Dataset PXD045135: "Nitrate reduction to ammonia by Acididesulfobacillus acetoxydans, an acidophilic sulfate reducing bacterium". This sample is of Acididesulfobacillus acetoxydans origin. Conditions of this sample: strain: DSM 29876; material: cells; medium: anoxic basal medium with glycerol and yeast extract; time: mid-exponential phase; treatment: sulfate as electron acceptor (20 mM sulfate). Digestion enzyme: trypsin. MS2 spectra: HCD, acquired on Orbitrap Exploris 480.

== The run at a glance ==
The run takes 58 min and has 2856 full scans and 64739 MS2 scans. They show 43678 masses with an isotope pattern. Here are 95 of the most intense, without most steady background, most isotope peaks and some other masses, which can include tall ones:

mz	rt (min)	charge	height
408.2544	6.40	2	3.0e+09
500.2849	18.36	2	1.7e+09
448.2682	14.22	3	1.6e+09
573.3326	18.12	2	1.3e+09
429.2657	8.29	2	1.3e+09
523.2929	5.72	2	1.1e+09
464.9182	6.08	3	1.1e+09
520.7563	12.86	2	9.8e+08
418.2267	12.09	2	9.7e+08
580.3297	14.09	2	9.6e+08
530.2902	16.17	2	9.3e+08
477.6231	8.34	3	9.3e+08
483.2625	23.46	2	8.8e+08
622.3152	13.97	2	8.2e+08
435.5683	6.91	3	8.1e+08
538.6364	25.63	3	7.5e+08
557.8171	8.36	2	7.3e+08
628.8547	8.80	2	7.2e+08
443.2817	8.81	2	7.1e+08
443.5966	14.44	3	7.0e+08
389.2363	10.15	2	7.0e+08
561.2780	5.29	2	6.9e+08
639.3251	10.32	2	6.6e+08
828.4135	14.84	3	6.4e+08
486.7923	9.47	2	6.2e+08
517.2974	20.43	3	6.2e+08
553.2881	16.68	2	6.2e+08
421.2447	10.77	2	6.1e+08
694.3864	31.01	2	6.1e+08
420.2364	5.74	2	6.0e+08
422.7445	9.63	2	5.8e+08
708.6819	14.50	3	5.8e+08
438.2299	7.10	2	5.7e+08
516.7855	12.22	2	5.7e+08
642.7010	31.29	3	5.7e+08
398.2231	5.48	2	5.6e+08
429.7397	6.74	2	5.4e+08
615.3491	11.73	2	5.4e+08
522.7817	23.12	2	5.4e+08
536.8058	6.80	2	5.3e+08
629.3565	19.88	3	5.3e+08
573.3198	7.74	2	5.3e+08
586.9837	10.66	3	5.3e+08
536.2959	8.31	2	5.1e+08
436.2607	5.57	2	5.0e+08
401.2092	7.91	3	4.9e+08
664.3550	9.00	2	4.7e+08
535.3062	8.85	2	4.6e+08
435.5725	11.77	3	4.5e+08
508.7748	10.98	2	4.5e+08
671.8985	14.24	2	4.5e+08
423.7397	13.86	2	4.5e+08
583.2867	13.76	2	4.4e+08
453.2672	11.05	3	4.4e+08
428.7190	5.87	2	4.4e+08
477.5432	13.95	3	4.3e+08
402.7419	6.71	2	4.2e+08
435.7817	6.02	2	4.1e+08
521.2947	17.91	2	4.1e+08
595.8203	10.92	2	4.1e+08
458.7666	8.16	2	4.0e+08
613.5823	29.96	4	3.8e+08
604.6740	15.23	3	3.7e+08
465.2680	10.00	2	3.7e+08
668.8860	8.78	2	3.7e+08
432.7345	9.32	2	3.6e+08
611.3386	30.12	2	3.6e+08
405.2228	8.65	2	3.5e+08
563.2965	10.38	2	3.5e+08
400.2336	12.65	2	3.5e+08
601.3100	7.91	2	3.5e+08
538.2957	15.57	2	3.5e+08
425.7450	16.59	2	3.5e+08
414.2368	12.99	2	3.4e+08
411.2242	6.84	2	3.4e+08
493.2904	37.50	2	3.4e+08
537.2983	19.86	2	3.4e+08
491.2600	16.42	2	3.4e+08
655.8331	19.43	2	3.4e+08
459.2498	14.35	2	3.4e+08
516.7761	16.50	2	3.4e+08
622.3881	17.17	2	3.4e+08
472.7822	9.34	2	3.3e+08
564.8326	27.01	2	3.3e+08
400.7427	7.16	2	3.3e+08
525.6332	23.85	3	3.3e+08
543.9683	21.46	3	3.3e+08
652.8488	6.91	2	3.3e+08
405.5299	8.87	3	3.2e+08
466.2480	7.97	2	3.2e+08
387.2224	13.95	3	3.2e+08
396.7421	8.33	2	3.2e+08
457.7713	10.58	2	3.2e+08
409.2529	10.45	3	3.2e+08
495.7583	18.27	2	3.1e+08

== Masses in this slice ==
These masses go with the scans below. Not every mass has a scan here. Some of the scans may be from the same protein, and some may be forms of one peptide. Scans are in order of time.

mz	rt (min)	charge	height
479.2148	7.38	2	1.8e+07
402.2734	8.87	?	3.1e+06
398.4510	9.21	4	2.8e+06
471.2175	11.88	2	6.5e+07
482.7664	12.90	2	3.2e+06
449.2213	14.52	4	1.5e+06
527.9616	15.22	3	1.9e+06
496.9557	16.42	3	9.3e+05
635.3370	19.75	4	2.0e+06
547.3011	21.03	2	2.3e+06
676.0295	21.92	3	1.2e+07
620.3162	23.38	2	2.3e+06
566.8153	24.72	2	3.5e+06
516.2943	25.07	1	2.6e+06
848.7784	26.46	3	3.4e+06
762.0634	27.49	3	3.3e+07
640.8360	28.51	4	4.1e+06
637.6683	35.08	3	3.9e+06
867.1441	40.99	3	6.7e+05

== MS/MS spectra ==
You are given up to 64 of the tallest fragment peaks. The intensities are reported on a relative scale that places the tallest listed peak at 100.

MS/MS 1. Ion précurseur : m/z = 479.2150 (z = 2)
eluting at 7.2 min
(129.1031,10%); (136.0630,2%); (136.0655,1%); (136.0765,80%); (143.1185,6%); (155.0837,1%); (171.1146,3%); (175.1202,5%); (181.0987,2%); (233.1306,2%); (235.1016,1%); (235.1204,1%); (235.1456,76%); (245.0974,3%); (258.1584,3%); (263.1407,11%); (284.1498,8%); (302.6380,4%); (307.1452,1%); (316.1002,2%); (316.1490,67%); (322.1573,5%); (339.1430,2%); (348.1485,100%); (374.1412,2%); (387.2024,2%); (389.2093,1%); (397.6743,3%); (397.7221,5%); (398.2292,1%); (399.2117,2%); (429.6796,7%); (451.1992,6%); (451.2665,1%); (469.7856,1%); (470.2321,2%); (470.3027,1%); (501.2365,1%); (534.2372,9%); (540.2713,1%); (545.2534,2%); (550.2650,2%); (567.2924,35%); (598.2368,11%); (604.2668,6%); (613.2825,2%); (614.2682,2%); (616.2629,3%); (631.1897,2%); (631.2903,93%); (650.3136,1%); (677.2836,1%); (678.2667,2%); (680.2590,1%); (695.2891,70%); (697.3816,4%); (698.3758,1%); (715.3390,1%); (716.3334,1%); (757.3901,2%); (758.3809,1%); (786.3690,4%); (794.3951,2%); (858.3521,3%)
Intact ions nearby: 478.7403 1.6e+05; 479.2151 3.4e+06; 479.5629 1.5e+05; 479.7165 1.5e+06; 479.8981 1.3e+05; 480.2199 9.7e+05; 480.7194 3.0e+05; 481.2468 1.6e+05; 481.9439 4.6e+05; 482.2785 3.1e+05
Explained peaks:
| m/z | ion |
|---|---|
| 175.1202 | y1 |
| 322.1573 | y2 |
| 451.1992 | y3 |
| 598.2368 | y4 |
| 695.2891 | y5 |
| 348.1485 | y5^2 |
| 858.3521 | y6 |
| 429.6796 | y6^2 |
| 263.1407 | b2 |
| 258.1584 | y2-CH4SO |
| 387.2024 | y3-CH4SO |
| 534.2372 | y4-CH4SO |
| 631.2903 | y5-CH4SO |
| 677.2836 | y5-H2O |
| 678.2667 | y5-NH3 |
| 316.1490 | y5-CH4SO^2 |
| 339.1430 | y5-H2O^2 |
| 235.1456 | a2 |
| 245.0974 | internal PM(ox) |
| 374.1412 | internal PM(ox)E |
| 136.0765 | immonium Y |
Candidate: VYPM(ox)EM(ox)R, 99%

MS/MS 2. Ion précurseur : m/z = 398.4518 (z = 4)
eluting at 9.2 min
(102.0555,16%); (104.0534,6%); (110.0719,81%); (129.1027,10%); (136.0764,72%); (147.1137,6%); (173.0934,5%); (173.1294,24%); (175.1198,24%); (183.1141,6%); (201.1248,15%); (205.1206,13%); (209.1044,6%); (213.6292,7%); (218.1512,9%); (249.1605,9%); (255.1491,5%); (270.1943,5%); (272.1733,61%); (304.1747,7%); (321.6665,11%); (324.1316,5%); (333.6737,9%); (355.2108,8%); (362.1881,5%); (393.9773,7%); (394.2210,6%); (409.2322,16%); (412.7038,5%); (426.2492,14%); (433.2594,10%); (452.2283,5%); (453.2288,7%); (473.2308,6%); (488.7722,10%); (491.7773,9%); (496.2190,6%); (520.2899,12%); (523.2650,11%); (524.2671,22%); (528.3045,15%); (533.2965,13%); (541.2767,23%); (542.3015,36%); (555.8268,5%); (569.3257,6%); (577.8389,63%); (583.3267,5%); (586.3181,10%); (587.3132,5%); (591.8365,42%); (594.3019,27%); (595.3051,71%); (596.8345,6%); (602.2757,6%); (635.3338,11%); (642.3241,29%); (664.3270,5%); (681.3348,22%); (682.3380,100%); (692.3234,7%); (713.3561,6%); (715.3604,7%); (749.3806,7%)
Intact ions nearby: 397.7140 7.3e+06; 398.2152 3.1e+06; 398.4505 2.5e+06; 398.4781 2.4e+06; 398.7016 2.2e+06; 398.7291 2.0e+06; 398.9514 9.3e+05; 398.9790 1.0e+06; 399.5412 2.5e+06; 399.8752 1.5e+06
Explained peaks:
| m/z | ion |
|---|---|
| 147.1137 | y1 |
| 218.1512 | y2 |
| 355.2108 | y3 |
| 426.2492 | y4 |
| 213.6292 | y4^2 |
| 541.2767 | y5 |
| 642.3241 | y6 |
| 321.6665 | y6^2 |
| 713.3561 | y7 |
| 433.2594 | b3 |
| 635.3338 | b5 |
| 749.3806 | b6 |
| 129.1027 | y1-H2O |
| 201.1248 | y2-NH3 |
| 523.2650 | y5-H2O |
| 412.7038 | y8-H2O^2 |
| 249.1605 | a2 |
| 324.1316 | internal DAH |
| 473.2308 | internal RMAN |
| 102.0555 | immonium E |
| 104.0534 | immonium M |
| 110.0719 | immonium H |
| 136.0764 | immonium Y |
Candidate: YLRMANEATDAHAK, 99%

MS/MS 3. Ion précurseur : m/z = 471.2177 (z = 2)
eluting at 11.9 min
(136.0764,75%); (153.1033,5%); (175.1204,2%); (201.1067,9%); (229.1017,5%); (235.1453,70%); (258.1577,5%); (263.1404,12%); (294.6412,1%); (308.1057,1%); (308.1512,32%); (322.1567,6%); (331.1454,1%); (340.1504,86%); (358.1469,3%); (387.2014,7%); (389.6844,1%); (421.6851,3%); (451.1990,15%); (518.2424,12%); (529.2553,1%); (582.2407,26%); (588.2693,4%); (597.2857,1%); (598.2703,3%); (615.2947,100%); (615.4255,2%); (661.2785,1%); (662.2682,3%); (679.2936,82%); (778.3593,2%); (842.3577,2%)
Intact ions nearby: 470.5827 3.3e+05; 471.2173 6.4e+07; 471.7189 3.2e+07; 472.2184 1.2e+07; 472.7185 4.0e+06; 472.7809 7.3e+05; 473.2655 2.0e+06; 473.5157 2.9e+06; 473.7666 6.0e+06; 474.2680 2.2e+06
Compared with scan 1, the neutral mass is about 15.99 Da lighter. Shared peaks include scan 1's b2, y1, y2 and y3. Shifted by that mass, divided by the ion's charge: scan 1's y4 to 582.2407, y5 to 679.2936, y5^2 to 340.1504, y6 to 842.3577, y6^2 to 421.6851.
Explained peaks:
| m/z | ion |
|---|---|
| 175.1204 | y1 |
| 322.1567 | y2 |
| 451.1990 | y3 |
| 582.2407 | y4 |
| 679.2936 | y5 |
| 340.1504 | y5^2 |
| 842.3577 | y6 |
| 421.6851 | y6^2 |
| 263.1404 | b2 |
| 258.1577 | y2-CH4SO |
| 387.2014 | y3-CH4SO |
| 518.2424 | y4-CH4SO |
| 615.2947 | y5-CH4SO |
| 661.2785 | y5-H2O |
| 662.2682 | y5-NH3 |
| 308.1512 | y5-CH4SO^2 |
| 331.1454 | y5-H2O^2 |
| 778.3593 | y6-CH4SO |
| 389.6844 | y6-CH4SO^2 |
| 235.1453 | a2 |
| 201.1067 | internal PM-CO |
| 229.1017 | internal PM |
| 358.1469 | internal PME |
| 136.0764 | immonium Y |
Candidate: VYPMEM(ox)R, 99%

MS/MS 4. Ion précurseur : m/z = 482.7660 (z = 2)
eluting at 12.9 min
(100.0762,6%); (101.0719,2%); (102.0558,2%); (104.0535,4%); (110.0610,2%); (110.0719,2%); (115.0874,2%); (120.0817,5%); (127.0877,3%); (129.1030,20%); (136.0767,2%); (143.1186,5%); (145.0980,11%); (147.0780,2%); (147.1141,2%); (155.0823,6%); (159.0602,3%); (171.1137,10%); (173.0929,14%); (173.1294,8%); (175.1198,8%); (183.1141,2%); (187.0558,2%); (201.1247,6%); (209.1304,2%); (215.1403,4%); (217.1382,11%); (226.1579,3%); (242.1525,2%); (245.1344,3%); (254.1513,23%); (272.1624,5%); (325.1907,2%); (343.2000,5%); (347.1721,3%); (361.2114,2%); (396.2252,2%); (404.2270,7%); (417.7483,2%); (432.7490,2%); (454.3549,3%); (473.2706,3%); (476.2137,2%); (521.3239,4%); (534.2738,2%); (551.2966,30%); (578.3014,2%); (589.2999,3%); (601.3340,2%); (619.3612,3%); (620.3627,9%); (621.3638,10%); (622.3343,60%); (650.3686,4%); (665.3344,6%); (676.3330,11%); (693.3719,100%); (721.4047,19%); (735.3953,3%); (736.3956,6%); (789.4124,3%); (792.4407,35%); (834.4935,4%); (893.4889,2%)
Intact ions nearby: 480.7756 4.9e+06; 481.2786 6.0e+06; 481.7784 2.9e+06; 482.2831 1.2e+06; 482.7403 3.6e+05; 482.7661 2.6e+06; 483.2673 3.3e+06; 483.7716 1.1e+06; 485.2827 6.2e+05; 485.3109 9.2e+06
Explained peaks:
| m/z | ion |
|---|---|
| 175.1198 | y1 |
| 404.2270 | y3 |
| 551.2966 | y4 |
| 622.3343 | y5 |
| 693.3719 | y6 |
| 792.4407 | y7 |
| 893.4889 | y8 |
| 173.0929 | b2 |
| 272.1624 | b3 |
| 343.2000 | b4 |
| 534.2738 | y4-NH3 |
| 155.0823 | b2-H2O |
| 254.1513 | b3-H2O |
| 325.1907 | b4-H2O |
| 396.2252 | b5-H2O |
| 145.0980 | a2 |
| 143.1186 | internal VA-CO |
| 171.1137 | internal VA |
| 173.1294 | internal TV-CO |
| 183.1141 | internal TV-H2O |
| 201.1247 | internal TV |
| 242.1525 | internal VAA |
| 347.1721 | internal AFQ |
| 101.0719 | immonium Q |
| 120.0817 | immonium F |
Candidate: ATVAAFQTR, 99%

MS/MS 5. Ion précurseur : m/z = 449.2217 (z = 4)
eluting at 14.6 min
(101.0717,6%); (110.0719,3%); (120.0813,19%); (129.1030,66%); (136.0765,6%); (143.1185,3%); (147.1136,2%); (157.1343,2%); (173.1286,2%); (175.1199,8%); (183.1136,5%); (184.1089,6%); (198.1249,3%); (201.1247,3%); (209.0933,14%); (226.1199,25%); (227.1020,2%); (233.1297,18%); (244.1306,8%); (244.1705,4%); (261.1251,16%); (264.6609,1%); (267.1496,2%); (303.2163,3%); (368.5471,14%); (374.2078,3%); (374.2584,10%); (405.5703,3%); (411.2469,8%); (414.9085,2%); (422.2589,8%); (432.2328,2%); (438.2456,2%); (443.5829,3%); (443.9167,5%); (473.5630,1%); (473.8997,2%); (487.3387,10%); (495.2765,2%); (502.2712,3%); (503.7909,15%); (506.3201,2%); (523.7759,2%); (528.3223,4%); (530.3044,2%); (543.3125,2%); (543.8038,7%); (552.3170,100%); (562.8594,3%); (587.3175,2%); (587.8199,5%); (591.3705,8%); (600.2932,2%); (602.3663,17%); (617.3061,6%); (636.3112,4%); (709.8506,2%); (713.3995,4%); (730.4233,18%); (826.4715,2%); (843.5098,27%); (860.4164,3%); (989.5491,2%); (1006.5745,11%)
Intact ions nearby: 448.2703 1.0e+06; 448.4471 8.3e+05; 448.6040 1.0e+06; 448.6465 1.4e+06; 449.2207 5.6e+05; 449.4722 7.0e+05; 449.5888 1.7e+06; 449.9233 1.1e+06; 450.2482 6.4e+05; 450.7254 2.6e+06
Explained peaks:
| m/z | ion |
|---|---|
| 147.1136 | y1 |
| 528.3223 | y5 |
| 264.6609 | y5^2 |
| 636.3112 | y11^2 |
| 709.8506 | y12^2 |
| 473.5630 | y12^3 |
| 129.1030 | y1-H2O |
| 201.1247 | a2 |
| 101.0717 | immonium Q |
| 110.0719 | immonium H |
| 120.0813 | immonium F |
| 473.8997 | y12^3 13C |
Candidate: EVFFTDDM(ox)KHPGVQK, 90%
Further peaks fit a co-eluting peptide: DKPYLQDLAKR, charge 3, m/z 449.59; its peaks: y1 175.1199, b2 244.1306, y2 303.2163, y4 487.3387, y5 602.3663, y6 730.4233, y7 843.5098, b7 860.4164, y8 1006.5745

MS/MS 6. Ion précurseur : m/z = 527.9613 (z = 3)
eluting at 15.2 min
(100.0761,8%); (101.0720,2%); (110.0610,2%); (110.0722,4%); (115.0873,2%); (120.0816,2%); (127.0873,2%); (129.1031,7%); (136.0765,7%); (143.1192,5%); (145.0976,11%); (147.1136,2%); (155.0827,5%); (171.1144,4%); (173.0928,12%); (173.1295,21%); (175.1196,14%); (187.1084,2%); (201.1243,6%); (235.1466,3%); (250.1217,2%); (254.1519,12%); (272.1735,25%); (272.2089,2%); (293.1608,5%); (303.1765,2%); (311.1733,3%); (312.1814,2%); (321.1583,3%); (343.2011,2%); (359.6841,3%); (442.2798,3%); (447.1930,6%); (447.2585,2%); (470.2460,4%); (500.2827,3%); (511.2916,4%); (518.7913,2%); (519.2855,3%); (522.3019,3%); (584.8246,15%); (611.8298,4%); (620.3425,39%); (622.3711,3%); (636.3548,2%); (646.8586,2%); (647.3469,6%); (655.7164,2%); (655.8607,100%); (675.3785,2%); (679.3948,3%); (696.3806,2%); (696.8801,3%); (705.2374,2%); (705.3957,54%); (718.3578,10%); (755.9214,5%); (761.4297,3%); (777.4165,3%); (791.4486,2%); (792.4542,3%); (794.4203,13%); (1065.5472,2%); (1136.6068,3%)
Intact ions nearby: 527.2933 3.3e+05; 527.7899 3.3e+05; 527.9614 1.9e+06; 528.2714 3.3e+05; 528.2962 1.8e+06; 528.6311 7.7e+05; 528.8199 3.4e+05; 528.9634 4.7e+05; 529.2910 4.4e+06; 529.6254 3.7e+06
Against scan 4, this peptide measures about 617.34 Da heavier. Shared peaks include that scan's b2, b4 and y1.
Explained peaks:
| m/z | ion |
|---|---|
| 175.1196 | y1 |
| 312.1814 | y2 |
| 636.3548 | y5 |
| 792.4542 | y6 |
| 447.2585 | y7^2 |
| 511.2916 | y8^2 |
| 584.8246 | y9^2 |
| 620.3425 | y10^2 |
| 655.8607 | y11^2 |
| 705.3957 | y12^2 |
| 755.9214 | y13^2 |
| 173.0928 | b2 |
| 343.2011 | b4 |
| 611.8298 | y10-NH3^2 |
| 646.8586 | y11-H2O^2 |
| 647.3469 | y11-NH3^2 |
| 696.3806 | y12-H2O^2 |
| 696.8801 | y12-NH3^2 |
| 155.0827 | b2-H2O |
| 254.1519 | b3-H2O |
| 145.0976 | a2 |
| 143.1192 | internal VA-CO |
| 171.1144 | internal VA |
| 173.1295 | internal TV-CO |
| 201.1243 | internal TV |
| 101.0720 | immonium Q |
| 110.0722 | immonium H |
| 120.0816 | immonium F |
Candidate: ATVAAFQTRNPLHR, 99%

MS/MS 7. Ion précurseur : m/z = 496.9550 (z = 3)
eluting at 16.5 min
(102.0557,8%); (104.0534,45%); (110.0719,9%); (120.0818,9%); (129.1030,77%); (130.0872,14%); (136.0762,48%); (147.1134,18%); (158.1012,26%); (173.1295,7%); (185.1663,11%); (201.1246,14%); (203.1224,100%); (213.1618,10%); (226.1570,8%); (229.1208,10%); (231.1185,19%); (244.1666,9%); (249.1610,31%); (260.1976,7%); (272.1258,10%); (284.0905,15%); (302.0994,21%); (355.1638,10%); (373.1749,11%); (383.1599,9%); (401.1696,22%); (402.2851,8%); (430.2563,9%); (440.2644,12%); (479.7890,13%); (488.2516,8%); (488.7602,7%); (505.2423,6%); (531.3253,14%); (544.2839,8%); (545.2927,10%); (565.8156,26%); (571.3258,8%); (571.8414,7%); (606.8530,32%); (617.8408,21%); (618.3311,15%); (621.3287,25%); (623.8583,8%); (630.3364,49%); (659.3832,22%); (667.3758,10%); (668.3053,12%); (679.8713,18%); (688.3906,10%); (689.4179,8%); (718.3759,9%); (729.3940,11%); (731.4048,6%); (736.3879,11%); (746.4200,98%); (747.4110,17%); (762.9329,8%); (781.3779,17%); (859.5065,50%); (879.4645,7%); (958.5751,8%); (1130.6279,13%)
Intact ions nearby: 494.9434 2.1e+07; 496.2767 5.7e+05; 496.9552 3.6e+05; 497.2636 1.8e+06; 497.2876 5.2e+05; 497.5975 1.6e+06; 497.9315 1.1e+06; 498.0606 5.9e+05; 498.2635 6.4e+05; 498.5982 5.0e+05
Explained peaks:
| m/z | ion |
|---|---|
| 147.1134 | y1 |
| 260.1976 | y2 |
| 606.8530 | y13^2 |
| 688.3906 | y14^2 |
| 129.1030 | y1-H2O |
| 130.0872 | y1-NH3 |
| 679.8713 | y14-NH3^2 |
| 249.1610 | a2 |
| 136.0762 | immonium Y |
Candidate: LYAGSAAAKDAPILK, 90%
Further peaks fit a co-eluting peptide: MVEGDVISQEVRK, charge 3, m/z 497.26; its peaks: b2 231.1185, y3 402.2851, y4 531.3253, y5 659.3832, y6 746.4200, y7 859.5065, y8 958.5751, y10 1130.6279

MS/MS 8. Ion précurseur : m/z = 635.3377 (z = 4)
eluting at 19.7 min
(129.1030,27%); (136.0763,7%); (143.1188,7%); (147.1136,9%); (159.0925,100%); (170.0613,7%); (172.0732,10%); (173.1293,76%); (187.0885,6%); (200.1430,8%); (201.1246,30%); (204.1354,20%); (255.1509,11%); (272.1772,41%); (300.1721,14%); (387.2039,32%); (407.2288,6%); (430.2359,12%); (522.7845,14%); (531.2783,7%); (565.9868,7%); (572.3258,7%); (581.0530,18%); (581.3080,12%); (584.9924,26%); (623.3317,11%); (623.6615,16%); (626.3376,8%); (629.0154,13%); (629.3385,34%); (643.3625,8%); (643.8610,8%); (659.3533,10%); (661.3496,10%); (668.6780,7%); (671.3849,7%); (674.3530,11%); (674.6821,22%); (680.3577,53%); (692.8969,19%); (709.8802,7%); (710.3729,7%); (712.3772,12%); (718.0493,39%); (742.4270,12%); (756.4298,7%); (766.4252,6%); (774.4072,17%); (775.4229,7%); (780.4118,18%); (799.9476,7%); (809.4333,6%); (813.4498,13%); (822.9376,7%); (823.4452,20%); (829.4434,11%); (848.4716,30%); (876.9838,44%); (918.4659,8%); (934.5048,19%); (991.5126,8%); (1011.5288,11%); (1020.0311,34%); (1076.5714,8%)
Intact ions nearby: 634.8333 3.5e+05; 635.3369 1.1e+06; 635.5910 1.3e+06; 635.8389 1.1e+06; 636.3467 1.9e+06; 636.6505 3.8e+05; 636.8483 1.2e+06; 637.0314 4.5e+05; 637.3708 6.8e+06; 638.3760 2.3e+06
Explained peaks:
| m/z | ion |
|---|---|
| 147.1136 | y1 |
| 204.1354 | y2 |
| 430.2359 | y4 |
| 531.2783 | y5 |
| 756.4298 | y7 |
| 813.4498 | y8 |
| 407.2288 | y8^2 |
| 643.3625 | y12^2 |
| 692.8969 | y13^2 |
| 742.4270 | y14^2 |
| 799.9476 | y15^2 |
| 848.4716 | y16^2 |
| 565.9868 | y16^3 |
| 876.9838 | y17^2 |
| 584.9924 | y17^3 |
| 934.5048 | y18^2 |
| 623.3317 | y18^3 |
| 991.5126 | y19^2 |
| 661.3496 | y19^3 |
| 1020.0311 | y20^2 |
| 680.3577 | y20^3 |
| 1076.5714 | y21^2 |
| 718.0493 | y21^3 |
| 201.1246 | b2 |
| 387.2039 | b3 |
| 129.1030 | y1-H2O |
| 173.1293 | a2 |
| 172.0732 | internal GN |
| 272.1772 | internal LW-CO |
| 300.1721 | internal LW |
| 159.0925 | immonium W |
| 623.6615 | y18^3 13C |
| 643.8610 | y12^2 13C |
Candidate: SLWLGNDGPDVVDKTKGPKTPEGK, 99%

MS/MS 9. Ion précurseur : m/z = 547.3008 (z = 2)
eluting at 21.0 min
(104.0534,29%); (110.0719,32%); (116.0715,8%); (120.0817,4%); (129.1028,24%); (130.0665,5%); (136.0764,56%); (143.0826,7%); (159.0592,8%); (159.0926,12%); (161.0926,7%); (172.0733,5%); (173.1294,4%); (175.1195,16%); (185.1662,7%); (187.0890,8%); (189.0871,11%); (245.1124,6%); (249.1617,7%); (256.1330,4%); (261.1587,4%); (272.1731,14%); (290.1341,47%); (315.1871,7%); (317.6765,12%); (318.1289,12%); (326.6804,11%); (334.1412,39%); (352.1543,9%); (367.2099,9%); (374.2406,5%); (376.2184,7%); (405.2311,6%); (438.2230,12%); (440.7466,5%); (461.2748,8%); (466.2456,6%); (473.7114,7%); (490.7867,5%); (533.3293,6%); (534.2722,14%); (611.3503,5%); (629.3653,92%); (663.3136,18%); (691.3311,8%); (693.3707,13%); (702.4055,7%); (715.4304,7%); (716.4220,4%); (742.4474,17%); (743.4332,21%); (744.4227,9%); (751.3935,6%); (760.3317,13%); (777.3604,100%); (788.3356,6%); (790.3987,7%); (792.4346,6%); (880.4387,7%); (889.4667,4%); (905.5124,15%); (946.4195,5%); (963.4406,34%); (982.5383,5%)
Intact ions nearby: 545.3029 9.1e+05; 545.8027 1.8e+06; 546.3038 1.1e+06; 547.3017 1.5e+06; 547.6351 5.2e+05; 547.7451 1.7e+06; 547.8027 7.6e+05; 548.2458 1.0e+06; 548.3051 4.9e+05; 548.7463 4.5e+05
Explained peaks:
| m/z | ion |
|---|---|
| 261.1587 | y3 |
| 374.2406 | y4 |
| 461.2748 | y5 |
| 629.3653 | y7 |
| 315.1871 | y7^2 |
| 742.4474 | y8 |
| 905.5124 | y9 |
| 189.0871 | b2 |
| 352.1543 | b3 |
| 129.1028 | y1-H2O |
| 611.3503 | y7-H2O |
| 334.1412 | b3-H2O |
| 161.0926 | a2 |
| 256.1330 | internal PAS |
| 136.0764 | immonium Y |
Candidate: STYLPASLGGK, 99%
Further peaks fit a co-eluting peptide: MWNEEMVR, charge 2, m/z 547.74; its peaks: y1 175.1195, b2 318.1289, y3 405.2311, y4 534.2722, y5 663.3136, y6 777.3604, y7 963.4406

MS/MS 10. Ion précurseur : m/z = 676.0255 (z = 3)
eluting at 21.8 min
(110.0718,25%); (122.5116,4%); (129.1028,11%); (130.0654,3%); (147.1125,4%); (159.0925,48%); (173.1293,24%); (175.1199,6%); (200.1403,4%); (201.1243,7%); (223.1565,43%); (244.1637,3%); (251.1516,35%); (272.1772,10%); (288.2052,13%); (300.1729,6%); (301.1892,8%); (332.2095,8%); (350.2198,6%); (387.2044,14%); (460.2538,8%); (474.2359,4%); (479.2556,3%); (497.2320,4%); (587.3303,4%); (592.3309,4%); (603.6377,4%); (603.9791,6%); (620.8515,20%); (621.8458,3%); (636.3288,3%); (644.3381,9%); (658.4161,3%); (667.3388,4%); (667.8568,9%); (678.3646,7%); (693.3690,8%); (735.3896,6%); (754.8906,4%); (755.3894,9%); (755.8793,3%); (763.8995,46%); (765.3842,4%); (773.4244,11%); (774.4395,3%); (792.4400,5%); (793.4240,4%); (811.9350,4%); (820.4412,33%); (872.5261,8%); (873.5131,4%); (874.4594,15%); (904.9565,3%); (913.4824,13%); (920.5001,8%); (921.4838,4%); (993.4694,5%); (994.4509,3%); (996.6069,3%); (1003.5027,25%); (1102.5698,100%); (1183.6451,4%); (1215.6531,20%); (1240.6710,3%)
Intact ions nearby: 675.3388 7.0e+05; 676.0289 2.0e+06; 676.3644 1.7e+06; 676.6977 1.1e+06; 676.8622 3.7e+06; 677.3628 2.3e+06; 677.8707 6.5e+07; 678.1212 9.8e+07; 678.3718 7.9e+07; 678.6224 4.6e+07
Relative to scan 8, this peptide measures about 512.27 Da lighter. Shared peaks include scan 8's b2, b3 and y1. Shifted by that mass, divided by the ion's charge: that scan's y7 to 244.1637 (y2 here), y8 to 301.1892 (y3 here), y16^2 to 592.3309 (y11^2 here), y17^2 to 620.8515 (y12^2 here), y18^2 to 678.3646 (y13^2 here).
Explained peaks:
| m/z | ion |
|---|---|
| 147.1125 | y1 |
| 244.1637 | y2 |
| 301.1892 | y3 |
| 658.4161 | y6 |
| 872.5261 | y8 |
| 592.3309 | y11^2 |
| 620.8515 | y12^2 |
| 678.3646 | y13^2 |
| 735.3896 | y14^2 |
| 763.8995 | y15^2 |
| 820.4412 | y16^2 |
| 913.4824 | y17^2 |
| 201.1243 | b2 |
| 387.2044 | b3 |
| 129.1028 | y1-H2O |
| 754.8906 | y15-H2O^2 |
| 755.3894 | y15-NH3^2 |
| 811.9350 | y16-NH3^2 |
| 904.9565 | y17-NH3^2 |
| 173.1293 | a2 |
| 159.0925 | immonium W |
Candidate: SLWLGNDGPDVVDKTKGPK, 99%
Further peaks fit a co-eluting peptide: HIVETWLNNAR, charge 2, m/z 676.86; its peaks: y1 175.1199, b2 251.1516, b3 350.2198, y5 587.3303, y7 874.4594, y8 1003.5027, y9 1102.5698, y10 1215.6531

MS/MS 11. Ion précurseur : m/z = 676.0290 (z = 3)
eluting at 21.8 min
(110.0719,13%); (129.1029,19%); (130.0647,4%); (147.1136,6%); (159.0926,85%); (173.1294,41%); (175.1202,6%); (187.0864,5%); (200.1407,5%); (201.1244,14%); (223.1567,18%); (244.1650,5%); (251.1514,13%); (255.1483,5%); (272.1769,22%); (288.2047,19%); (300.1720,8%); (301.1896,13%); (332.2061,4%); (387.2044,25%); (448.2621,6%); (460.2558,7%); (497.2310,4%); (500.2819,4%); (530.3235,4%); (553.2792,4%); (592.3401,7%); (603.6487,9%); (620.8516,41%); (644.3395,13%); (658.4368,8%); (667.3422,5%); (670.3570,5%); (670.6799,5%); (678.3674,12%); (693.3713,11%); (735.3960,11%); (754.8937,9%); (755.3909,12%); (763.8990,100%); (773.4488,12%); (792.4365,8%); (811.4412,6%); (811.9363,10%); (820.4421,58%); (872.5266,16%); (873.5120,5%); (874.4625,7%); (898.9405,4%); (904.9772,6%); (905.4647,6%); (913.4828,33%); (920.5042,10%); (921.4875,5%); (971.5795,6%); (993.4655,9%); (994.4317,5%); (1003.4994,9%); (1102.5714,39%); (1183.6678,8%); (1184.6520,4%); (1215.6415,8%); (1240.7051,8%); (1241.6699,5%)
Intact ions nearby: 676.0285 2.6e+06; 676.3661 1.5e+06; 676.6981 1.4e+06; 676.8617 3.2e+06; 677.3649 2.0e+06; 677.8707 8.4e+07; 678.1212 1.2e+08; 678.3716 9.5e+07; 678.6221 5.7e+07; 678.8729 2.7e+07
Same precursor as scan 10 and at about the same time. The peaks in common include scan 10's y8, y11^2, y12^2, y13^2, y14^2, y15^2, y16^2 and y17^2.
Explained peaks:
| m/z | ion |
|---|---|
| 147.1136 | y1 |
| 244.1650 | y2 |
| 301.1896 | y3 |
| 530.3235 | y5 |
| 658.4368 | y6 |
| 773.4488 | y7 |
| 872.5266 | y8 |
| 971.5795 | y9 |
| 1183.6678 | y11 |
| 592.3401 | y11^2 |
| 1240.7051 | y12 |
| 620.8516 | y12^2 |
| 678.3674 | y13^2 |
| 735.3960 | y14^2 |
| 763.8990 | y15^2 |
| 820.4421 | y16^2 |
| 913.4828 | y17^2 |
| 201.1244 | b2 |
| 387.2044 | b3 |
| 500.2819 | b4 |
| 129.1029 | y1-H2O |
| 754.8937 | y15-H2O^2 |
| 755.3909 | y15-NH3^2 |
| 811.4412 | y16-H2O^2 |
| 811.9363 | y16-NH3^2 |
| 904.9772 | y17-NH3^2 |
| 173.1294 | a2 |
| 670.3570 | prec-NH3^3 |
| 272.1769 | internal LW-CO |
| 300.1720 | internal LW |
| 159.0926 | immonium W |
Candidate: SLWLGNDGPDVVDKTKGPK, 99%
Further peaks fit a co-eluting peptide: KTAATDGYNAIQVGFGEKR, charge 3, m/z 676.02; its peaks: y1 175.1202, y6 693.3713, y7 792.4365, y8 920.5042, b10 993.4655

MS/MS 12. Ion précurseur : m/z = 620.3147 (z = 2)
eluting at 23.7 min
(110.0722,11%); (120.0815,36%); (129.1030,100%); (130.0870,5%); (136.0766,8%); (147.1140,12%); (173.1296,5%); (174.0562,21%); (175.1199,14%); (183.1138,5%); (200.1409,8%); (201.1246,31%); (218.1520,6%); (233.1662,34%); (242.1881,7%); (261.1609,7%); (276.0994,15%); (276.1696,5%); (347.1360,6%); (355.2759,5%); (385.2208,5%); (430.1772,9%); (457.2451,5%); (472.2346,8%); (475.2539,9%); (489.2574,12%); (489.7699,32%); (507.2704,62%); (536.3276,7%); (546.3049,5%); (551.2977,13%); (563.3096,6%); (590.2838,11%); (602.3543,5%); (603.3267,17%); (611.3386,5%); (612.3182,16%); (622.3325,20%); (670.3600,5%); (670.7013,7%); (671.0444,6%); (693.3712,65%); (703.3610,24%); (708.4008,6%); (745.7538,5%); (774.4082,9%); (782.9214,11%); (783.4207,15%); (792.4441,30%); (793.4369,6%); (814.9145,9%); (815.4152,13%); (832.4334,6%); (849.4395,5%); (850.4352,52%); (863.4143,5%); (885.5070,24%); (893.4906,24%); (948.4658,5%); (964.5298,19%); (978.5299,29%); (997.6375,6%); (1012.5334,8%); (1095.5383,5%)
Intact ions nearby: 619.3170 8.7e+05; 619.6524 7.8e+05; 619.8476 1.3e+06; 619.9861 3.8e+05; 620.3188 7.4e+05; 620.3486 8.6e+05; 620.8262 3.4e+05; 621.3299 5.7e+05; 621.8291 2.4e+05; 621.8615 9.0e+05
Compared with scan 4, this peptide measures about 275.10 Da heavier. Shared peaks include scan 4's y1, y4, y5, y6, y7 and y8.
Explained peaks:
| m/z | ion |
|---|---|
| 175.1199 | y1 |
| 276.1696 | y2 |
| 551.2977 | y4 |
| 622.3325 | y5 |
| 693.3712 | y6 |
| 792.4441 | y7 |
| 893.4906 | y8 |
| 964.5298 | y9 |
| 276.0994 | b2 |
| 347.1360 | b3 |
| 430.1772 | b4-H2O |
| 120.0815 | immonium F |
Candidate: GW(diox)ATVAAFQTR, 90%

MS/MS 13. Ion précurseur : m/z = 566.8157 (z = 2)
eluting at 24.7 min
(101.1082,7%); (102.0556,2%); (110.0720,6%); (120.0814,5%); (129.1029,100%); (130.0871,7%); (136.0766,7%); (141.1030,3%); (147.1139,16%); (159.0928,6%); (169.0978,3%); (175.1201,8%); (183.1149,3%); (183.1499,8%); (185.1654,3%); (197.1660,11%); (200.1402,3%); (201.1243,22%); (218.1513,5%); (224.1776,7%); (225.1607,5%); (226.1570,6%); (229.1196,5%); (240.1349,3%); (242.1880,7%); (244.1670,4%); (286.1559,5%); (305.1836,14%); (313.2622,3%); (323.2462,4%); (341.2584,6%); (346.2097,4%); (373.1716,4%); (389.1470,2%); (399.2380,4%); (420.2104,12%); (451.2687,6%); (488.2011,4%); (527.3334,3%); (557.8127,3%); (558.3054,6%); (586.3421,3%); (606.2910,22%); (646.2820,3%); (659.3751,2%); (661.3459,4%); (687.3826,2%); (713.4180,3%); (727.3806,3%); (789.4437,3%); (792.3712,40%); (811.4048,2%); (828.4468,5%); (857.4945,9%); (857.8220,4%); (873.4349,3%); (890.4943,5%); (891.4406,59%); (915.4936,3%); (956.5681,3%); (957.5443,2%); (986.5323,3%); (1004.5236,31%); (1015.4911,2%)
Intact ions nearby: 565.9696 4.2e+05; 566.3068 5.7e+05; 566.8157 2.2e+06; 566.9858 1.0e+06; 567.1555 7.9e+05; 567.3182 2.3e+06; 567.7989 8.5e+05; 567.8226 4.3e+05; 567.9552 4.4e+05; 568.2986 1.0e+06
Explained peaks:
| m/z | ion |
|---|---|
| 147.1139 | y1 |
| 218.1513 | y2 |
| 305.1836 | y3 |
| 420.2104 | y4 |
| 606.2910 | y5 |
| 792.3712 | y6 |
| 891.4406 | y7 |
| 1004.5236 | y8 |
| 242.1880 | b2 |
| 341.2584 | b3 |
| 527.3334 | b4 |
| 713.4180 | b5 |
| 828.4468 | b6 |
| 129.1029 | y1-H2O |
| 130.0871 | y1-NH3 |
| 200.1402 | y2-H2O |
| 201.1243 | y2-NH3 |
| 873.4349 | y7-H2O |
| 224.1776 | b2-H2O |
| 225.1607 | b2-NH3 |
| 323.2462 | b3-H2O |
| 101.1082 | a1 |
| 313.2622 | a3 |
| 557.8127 | prec-H2O^2 |
| 558.3054 | prec-NH3^2 |
| 286.1559 | internal VW |
| 389.1470 | internal WDS |
| 399.2380 | internal LVW |
| 159.0928 | immonium W |
Candidate: KLVWWDSAK, 99%

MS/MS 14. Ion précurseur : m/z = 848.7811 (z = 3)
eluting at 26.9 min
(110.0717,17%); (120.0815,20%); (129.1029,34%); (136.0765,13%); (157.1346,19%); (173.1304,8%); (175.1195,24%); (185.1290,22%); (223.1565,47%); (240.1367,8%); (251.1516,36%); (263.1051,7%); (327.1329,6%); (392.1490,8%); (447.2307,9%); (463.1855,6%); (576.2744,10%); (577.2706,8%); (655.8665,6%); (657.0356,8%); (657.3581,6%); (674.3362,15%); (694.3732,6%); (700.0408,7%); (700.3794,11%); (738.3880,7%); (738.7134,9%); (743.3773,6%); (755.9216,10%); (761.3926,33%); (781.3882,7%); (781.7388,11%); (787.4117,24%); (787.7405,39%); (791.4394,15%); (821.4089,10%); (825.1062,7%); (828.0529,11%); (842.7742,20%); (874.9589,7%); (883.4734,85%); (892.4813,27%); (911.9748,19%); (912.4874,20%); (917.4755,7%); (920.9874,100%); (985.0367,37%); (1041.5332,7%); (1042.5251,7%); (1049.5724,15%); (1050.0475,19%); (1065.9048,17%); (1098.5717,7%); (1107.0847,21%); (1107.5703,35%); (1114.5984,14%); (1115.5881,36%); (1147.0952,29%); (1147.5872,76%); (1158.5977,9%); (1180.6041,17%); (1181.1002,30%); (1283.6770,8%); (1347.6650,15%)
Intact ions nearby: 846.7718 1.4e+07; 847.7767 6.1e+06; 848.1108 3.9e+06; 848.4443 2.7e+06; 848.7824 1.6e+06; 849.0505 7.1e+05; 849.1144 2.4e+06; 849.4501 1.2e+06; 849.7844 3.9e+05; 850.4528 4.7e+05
Explained peaks:
| m/z | ion |
|---|---|
| 175.1195 | y1 |
| 655.8665 | y11^2 |
| 755.9216 | y13^2 |
| 791.4394 | y14^2 |
| 892.4813 | y15^2 |
| 920.9874 | y16^2 |
| 985.0367 | y17^2 |
| 1049.5724 | y18^2 |
| 1107.0847 | y19^2 |
| 738.3880 | y19^3 |
| 1180.6041 | y20^2 |
| 787.4117 | y20^3 |
| 825.1062 | y21^3 |
| 185.1290 | b2 |
| 447.2307 | b4 |
| 576.2744 | b5 |
| 761.3926 | b7 |
| 883.4734 | y15-H2O^2 |
| 911.9748 | y16-H2O^2 |
| 912.4874 | y16-NH3^2 |
| 1098.5717 | y19-NH3^2 |
| 743.3773 | b7-H2O |
| 157.1346 | a2 |
| 842.7742 | prec-H2O^3 |
| 223.1565 | internal LH-CO |
| 251.1516 | internal LH |
| 263.1051 | internal FD |
| 392.1490 | internal FDE |
| 110.0717 | immonium H |
| 120.0815 | immonium F |
| 787.7405 | y20^3 13C |
| 1181.1002 | y20^2 13C |
Candidate: ALFDEKGW(ox)ATVAAFQTRNPLHR, 40%

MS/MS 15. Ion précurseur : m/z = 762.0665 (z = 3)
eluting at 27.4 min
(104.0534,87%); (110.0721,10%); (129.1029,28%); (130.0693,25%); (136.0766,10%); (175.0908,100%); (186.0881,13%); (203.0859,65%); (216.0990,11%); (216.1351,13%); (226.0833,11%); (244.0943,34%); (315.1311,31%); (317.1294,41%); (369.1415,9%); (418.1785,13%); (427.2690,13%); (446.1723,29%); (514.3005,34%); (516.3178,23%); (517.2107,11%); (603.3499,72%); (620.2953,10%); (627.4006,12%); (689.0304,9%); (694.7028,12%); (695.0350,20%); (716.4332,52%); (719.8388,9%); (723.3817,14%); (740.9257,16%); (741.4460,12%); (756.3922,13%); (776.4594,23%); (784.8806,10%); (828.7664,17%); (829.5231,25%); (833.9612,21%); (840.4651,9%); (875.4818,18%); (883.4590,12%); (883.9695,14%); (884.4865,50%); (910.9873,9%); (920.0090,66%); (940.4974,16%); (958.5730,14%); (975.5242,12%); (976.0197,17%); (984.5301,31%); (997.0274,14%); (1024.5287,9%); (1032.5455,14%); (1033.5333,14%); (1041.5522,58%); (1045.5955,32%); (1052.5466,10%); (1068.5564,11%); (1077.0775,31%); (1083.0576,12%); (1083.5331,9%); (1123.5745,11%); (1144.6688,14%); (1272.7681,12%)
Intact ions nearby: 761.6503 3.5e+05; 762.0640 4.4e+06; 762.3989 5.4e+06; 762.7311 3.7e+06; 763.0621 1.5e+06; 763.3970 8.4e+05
Explained peaks:
| m/z | ion |
|---|---|
| 516.3178 | y6 |
| 603.3499 | y7 |
| 716.4332 | y8 |
| 829.5231 | y9 |
| 958.5730 | y10 |
| 1045.5955 | y11 |
| 1144.6688 | y12 |
| 1272.7681 | y13 |
| 740.9257 | y15^2 |
| 776.4594 | y16^2 |
| 833.9612 | y17^2 |
| 884.4865 | y18^2 |
| 920.0090 | y19^2 |
| 984.5301 | y20^2 |
| 1041.5522 | y21^2 |
| 694.7028 | y21^3 |
| 1077.0775 | y22^2 |
| 203.0859 | b2 |
| 317.1294 | b3 |
| 446.1723 | b4 |
| 517.2107 | b5 |
| 620.2953 | b12^2 |
| 784.8806 | b15^2 |
| 514.3005 | y11-H2O^2 |
| 875.4818 | y18-H2O^2 |
| 910.9873 | y19-H2O^2 |
| 975.5242 | y20-H2O^2 |
| 976.0197 | y20-NH3^2 |
| 1032.5455 | y21-H2O^2 |
| 1068.5564 | y22-NH3^2 |
| 175.0908 | a2 |
| 418.1785 | a4 |
| 756.3922 | prec-NH3^3 |
| 186.0881 | internal AN |
| 216.0990 | internal NE-CO |
| 216.1351 | internal SK |
| 226.0833 | internal NE-H2O |
| 244.0943 | internal NE |
| 315.1311 | internal ANE |
| 104.0534 | immonium M |
| 110.0721 | immonium H |
| 695.0350 | y21^3 13C |
Candidate: MANEATDAHAKVSELISKAGGIA, 99%

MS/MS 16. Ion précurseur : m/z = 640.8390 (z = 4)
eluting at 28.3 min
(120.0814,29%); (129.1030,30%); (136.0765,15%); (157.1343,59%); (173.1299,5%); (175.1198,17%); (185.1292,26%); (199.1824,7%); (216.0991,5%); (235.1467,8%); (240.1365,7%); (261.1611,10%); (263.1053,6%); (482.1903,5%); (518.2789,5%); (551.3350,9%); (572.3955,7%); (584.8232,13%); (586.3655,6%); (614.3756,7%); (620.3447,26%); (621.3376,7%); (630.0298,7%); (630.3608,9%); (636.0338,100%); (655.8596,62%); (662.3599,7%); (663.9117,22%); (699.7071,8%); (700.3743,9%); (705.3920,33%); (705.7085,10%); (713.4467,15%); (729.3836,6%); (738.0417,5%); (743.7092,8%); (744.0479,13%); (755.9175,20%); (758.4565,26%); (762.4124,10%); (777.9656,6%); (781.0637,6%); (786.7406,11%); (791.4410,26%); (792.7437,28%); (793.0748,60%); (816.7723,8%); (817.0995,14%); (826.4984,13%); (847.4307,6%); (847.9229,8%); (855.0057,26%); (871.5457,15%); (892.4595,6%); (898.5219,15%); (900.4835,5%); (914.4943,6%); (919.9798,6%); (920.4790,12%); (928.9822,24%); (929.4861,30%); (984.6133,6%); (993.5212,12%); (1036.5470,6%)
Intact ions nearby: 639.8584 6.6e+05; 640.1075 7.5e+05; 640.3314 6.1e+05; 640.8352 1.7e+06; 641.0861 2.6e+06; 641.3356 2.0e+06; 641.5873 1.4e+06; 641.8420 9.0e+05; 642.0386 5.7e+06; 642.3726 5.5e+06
Relative to scan 6, this peptide measures about 978.46 Da heavier. Recurring here: scan 6's y1, y9^2, y10^2, y11^2, y12^2 and y13^2.
Explained peaks:
| m/z | ion |
|---|---|
| 175.1198 | y1 |
| 584.8232 | y9^2 |
| 620.3447 | y10^2 |
| 655.8596 | y11^2 |
| 705.3920 | y12^2 |
| 755.9175 | y13^2 |
| 791.4410 | y14^2 |
| 900.4835 | y15^2 |
| 928.9822 | y16^2 |
| 662.3599 | y17^3 |
| 743.7092 | y19^3 |
| 792.7437 | y20^3 |
| 185.1292 | b2 |
| 919.9798 | y16-H2O^2 |
| 920.4790 | y16-NH3^2 |
| 157.1343 | a2 |
| 120.0814 | immonium F |
| 744.0479 | y19^3 13C |
| 793.0748 | y20^3 13C |
| 929.4861 | y16^2 13C |
Candidate: ALFDEKGW(diox)ATVAAFQTRNPLHR, 90%

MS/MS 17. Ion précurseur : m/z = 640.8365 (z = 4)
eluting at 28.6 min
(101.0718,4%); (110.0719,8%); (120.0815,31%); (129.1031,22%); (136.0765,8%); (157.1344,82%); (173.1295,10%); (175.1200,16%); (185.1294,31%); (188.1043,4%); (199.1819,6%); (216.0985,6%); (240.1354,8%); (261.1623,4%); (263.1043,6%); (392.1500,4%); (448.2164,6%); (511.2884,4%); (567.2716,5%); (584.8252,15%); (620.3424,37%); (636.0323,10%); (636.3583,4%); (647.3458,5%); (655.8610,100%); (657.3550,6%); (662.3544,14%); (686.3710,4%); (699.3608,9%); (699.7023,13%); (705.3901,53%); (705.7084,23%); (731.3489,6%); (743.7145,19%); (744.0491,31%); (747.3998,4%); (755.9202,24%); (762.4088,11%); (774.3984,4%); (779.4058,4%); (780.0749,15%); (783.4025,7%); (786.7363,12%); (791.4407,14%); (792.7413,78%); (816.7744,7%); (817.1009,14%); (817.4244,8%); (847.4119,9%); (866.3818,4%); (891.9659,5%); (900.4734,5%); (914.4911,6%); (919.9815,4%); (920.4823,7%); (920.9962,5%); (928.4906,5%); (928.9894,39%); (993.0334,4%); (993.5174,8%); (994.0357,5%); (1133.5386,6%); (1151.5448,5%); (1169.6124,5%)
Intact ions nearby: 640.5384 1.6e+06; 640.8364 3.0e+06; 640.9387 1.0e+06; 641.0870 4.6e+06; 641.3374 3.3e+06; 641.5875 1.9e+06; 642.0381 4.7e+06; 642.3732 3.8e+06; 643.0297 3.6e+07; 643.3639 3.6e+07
The same precursor as scan 16 and at about the same time. Shared peaks include scan 16's y12^2, y13^2, y14^2, y15^2, y16^2, y17^3, y19^3 and y20^3.
Explained peaks:
| m/z | ion |
|---|---|
| 175.1200 | y1 |
| 636.3583 | y5 |
| 511.2884 | y8^2 |
| 584.8252 | y9^2 |
| 620.3424 | y10^2 |
| 655.8610 | y11^2 |
| 705.3901 | y12^2 |
| 755.9202 | y13^2 |
| 791.4407 | y14^2 |
| 900.4734 | y15^2 |
| 928.9894 | y16^2 |
| 993.0334 | y17^2 |
| 662.3544 | y17^3 |
| 743.7145 | y19^3 |
| 792.7413 | y20^3 |
| 185.1294 | b2 |
| 1151.5448 | b10 |
| 647.3458 | y11-NH3^2 |
| 747.3998 | y13-NH3^2 |
| 891.9659 | y15-NH3^2 |
| 919.9815 | y16-H2O^2 |
| 1133.5386 | b10-H2O |
| 567.2716 | b10-H2O^2 |
| 157.1344 | a2 |
| 261.1623 | internal LF |
| 263.1043 | internal FD |
| 392.1500 | internal FDE |
| 101.0718 | immonium Q |
| 110.0719 | immonium H |
| 120.0815 | immonium F |
| 744.0491 | y19^3 13C |
| 920.4823 | y16-H2O^2 13C |
Candidate: ALFDEKGW(diox)ATVAAFQTRNPLHR, 90%

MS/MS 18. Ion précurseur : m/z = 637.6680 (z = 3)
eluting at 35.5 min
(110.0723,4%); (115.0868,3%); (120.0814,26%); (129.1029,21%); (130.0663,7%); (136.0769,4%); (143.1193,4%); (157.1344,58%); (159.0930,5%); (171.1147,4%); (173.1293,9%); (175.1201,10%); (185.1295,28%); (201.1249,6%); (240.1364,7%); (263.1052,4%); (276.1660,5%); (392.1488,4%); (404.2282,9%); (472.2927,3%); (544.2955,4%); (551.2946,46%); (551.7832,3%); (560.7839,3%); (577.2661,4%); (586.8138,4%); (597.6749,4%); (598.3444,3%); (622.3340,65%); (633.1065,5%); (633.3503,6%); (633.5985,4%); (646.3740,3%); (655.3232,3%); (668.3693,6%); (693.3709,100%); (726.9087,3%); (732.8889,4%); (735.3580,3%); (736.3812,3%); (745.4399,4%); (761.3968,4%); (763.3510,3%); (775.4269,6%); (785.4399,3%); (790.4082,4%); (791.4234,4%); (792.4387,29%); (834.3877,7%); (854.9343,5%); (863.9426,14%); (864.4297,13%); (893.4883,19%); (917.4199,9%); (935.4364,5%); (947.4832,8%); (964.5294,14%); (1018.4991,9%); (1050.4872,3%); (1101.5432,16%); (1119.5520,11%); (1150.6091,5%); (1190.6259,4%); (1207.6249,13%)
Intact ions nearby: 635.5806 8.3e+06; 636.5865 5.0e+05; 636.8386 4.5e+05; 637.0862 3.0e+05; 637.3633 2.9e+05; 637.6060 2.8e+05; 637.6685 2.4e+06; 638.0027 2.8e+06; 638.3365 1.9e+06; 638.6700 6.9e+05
Compared with scan 4, the neutral mass is about 946.46 Da heavier. Recurring here: that scan's y1, y3, y4, y5, y6, y7 and y8. Moved by the same mass: scan 4's b2 to 1119.5520 (b10 here).
Explained peaks:
| m/z | ion |
|---|---|
| 175.1201 | y1 |
| 276.1660 | y2 |
| 404.2282 | y3 |
| 551.2946 | y4 |
| 622.3340 | y5 |
| 693.3709 | y6 |
| 792.4387 | y7 |
| 893.4883 | y8 |
| 964.5294 | y9 |
| 1150.6091 | y10 |
| 1207.6249 | y11 |
| 668.3693 | y12^2 |
| 732.8889 | y13^2 |
| 790.4082 | y14^2 |
| 863.9426 | y15^2 |
| 185.1295 | b2 |
| 761.3968 | b7 |
| 947.4832 | b8 |
| 1018.4991 | b9 |
| 1119.5520 | b10 |
| 775.4269 | y7-NH3 |
| 854.9343 | y15-H2O^2 |
| 1101.5432 | b10-H2O |
| 157.1344 | a2 |
| 143.1193 | internal VA-CO |
| 171.1147 | internal VA |
| 173.1293 | internal TV-CO |
| 201.1249 | internal TV |
| 263.1052 | internal FD |
| 392.1488 | internal FDE |
| 120.0814 | immonium F |
| 159.0930 | immonium W |
Candidate: ALFDEKGWATVAAFQTR, 99%

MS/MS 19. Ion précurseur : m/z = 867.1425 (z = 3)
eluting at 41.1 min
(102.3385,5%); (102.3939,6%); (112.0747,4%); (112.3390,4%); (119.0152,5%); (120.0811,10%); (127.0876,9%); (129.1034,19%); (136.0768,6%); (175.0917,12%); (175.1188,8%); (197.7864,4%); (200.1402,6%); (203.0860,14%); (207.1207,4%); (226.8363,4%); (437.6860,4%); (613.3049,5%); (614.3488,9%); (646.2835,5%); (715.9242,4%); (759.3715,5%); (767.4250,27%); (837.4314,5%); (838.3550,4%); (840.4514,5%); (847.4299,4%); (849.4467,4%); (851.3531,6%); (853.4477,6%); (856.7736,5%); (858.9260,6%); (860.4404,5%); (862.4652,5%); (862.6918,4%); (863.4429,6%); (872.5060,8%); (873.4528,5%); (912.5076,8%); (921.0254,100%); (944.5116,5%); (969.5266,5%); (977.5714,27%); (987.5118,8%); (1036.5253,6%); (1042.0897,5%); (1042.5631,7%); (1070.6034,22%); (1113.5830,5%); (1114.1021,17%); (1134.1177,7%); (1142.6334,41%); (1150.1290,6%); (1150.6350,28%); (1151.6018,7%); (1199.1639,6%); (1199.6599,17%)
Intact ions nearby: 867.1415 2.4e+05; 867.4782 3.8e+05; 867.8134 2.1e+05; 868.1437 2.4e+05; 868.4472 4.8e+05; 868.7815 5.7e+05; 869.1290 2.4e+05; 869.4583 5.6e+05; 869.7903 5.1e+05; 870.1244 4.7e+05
Explained peaks:
| m/z | ion |
|---|---|
| 175.1188 | y1 |
| 715.9242 | y12^2 |
| 872.5060 | y15^2 |
| 921.0254 | y16^2 |
| 977.5714 | y17^2 |
| 1042.0897 | y18^2 |
| 1070.6034 | y19^2 |
| 1114.1021 | y20^2 |
| 1142.6334 | y21^2 |
| 1199.1639 | y22^2 |
| 203.0860 | b2 |
| 646.2835 | b7 |
| 759.3715 | b8 |
| 912.5076 | y16-NH3^2 |
| 1134.1177 | y21-NH3^2 |
| 175.0917 | a2 |
| 120.0811 | immonium F |
Candidate: AMLGSGELPPSEFSRAEVLQILVR, 90%

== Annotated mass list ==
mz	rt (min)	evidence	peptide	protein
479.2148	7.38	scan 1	VYPM(ox)EM(ox)R	sat
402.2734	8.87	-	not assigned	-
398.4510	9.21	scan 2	YLRMANEATDAHAK	Spore coat protein CotF-like (A0A8S0W3M0)
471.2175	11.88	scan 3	VYPMEM(ox)R	sat
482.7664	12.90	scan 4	ATVAAFQTR	sat
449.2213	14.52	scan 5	EVFFTDDM(ox)KHPGVQK	sat
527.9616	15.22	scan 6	ATVAAFQTRNPLHR	sat
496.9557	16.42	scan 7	LYAGSAAAKDAPILK	Formate dehydrogenase, nitrate-inducible, major subunit (A0A8S0VXR2)
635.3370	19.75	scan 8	SLWLGNDGPDVVDKTKGPKTPEGK	Formate dehydrogenase, nitrate-inducible, major subunit (A0A8S0VXR2)
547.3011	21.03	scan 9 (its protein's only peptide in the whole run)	STYLPASLGGK	Allophanate hydrolase (A0A8S0WKR5) (rests on one peptide)
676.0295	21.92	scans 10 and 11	SLWLGNDGPDVVDKTKGPK	Formate dehydrogenase, nitrate-inducible, major subunit (A0A8S0VXR2)
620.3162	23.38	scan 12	GW(diox)ATVAAFQTR	sat
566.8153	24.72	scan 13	KLVWWDSAK	Formate dehydrogenase, nitrate-inducible, major subunit (A0A8S0VXR2)
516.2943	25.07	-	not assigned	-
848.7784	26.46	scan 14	ALFDEKGW(ox)ATVAAFQTRNPLHR (only a guess)	sat, if the peptide is right
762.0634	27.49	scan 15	MANEATDAHAKVSELISKAGGIA	Spore coat protein CotF-like (A0A8S0W3M0)
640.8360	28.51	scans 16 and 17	ALFDEKGW(diox)ATVAAFQTRNPLHR	sat
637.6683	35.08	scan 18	ALFDEKGWATVAAFQTR	sat
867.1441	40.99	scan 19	AMLGSGELPPSEFSRAEVLQILVR	sat

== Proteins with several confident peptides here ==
- Scans 1, 3, 4, 5, 6, 12, 16, 17, 18 and 19: 8 peptides of Sulfate adenylyltransferase (sat, A0A8S0WL52). These scans cover residues 133-147, 184-205, 261-267 and 361-384 of its 390 residues. Scan 14 may belong here too.
- Scans 2 and 15: 2 peptides of Spore coat protein CotF-like (DEACI_2497, A0A8S0W3M0). These scans cover residues 40-65 of its 65 residues.
- Scans 7, 8, 10, 11 and 13: 4 peptides of Formate dehydrogenase, nitrate-inducible, major subunit (DEACI_2866, A0A8S0VXR2). These scans cover residues 441-455 and 561-593 of its 811 residues.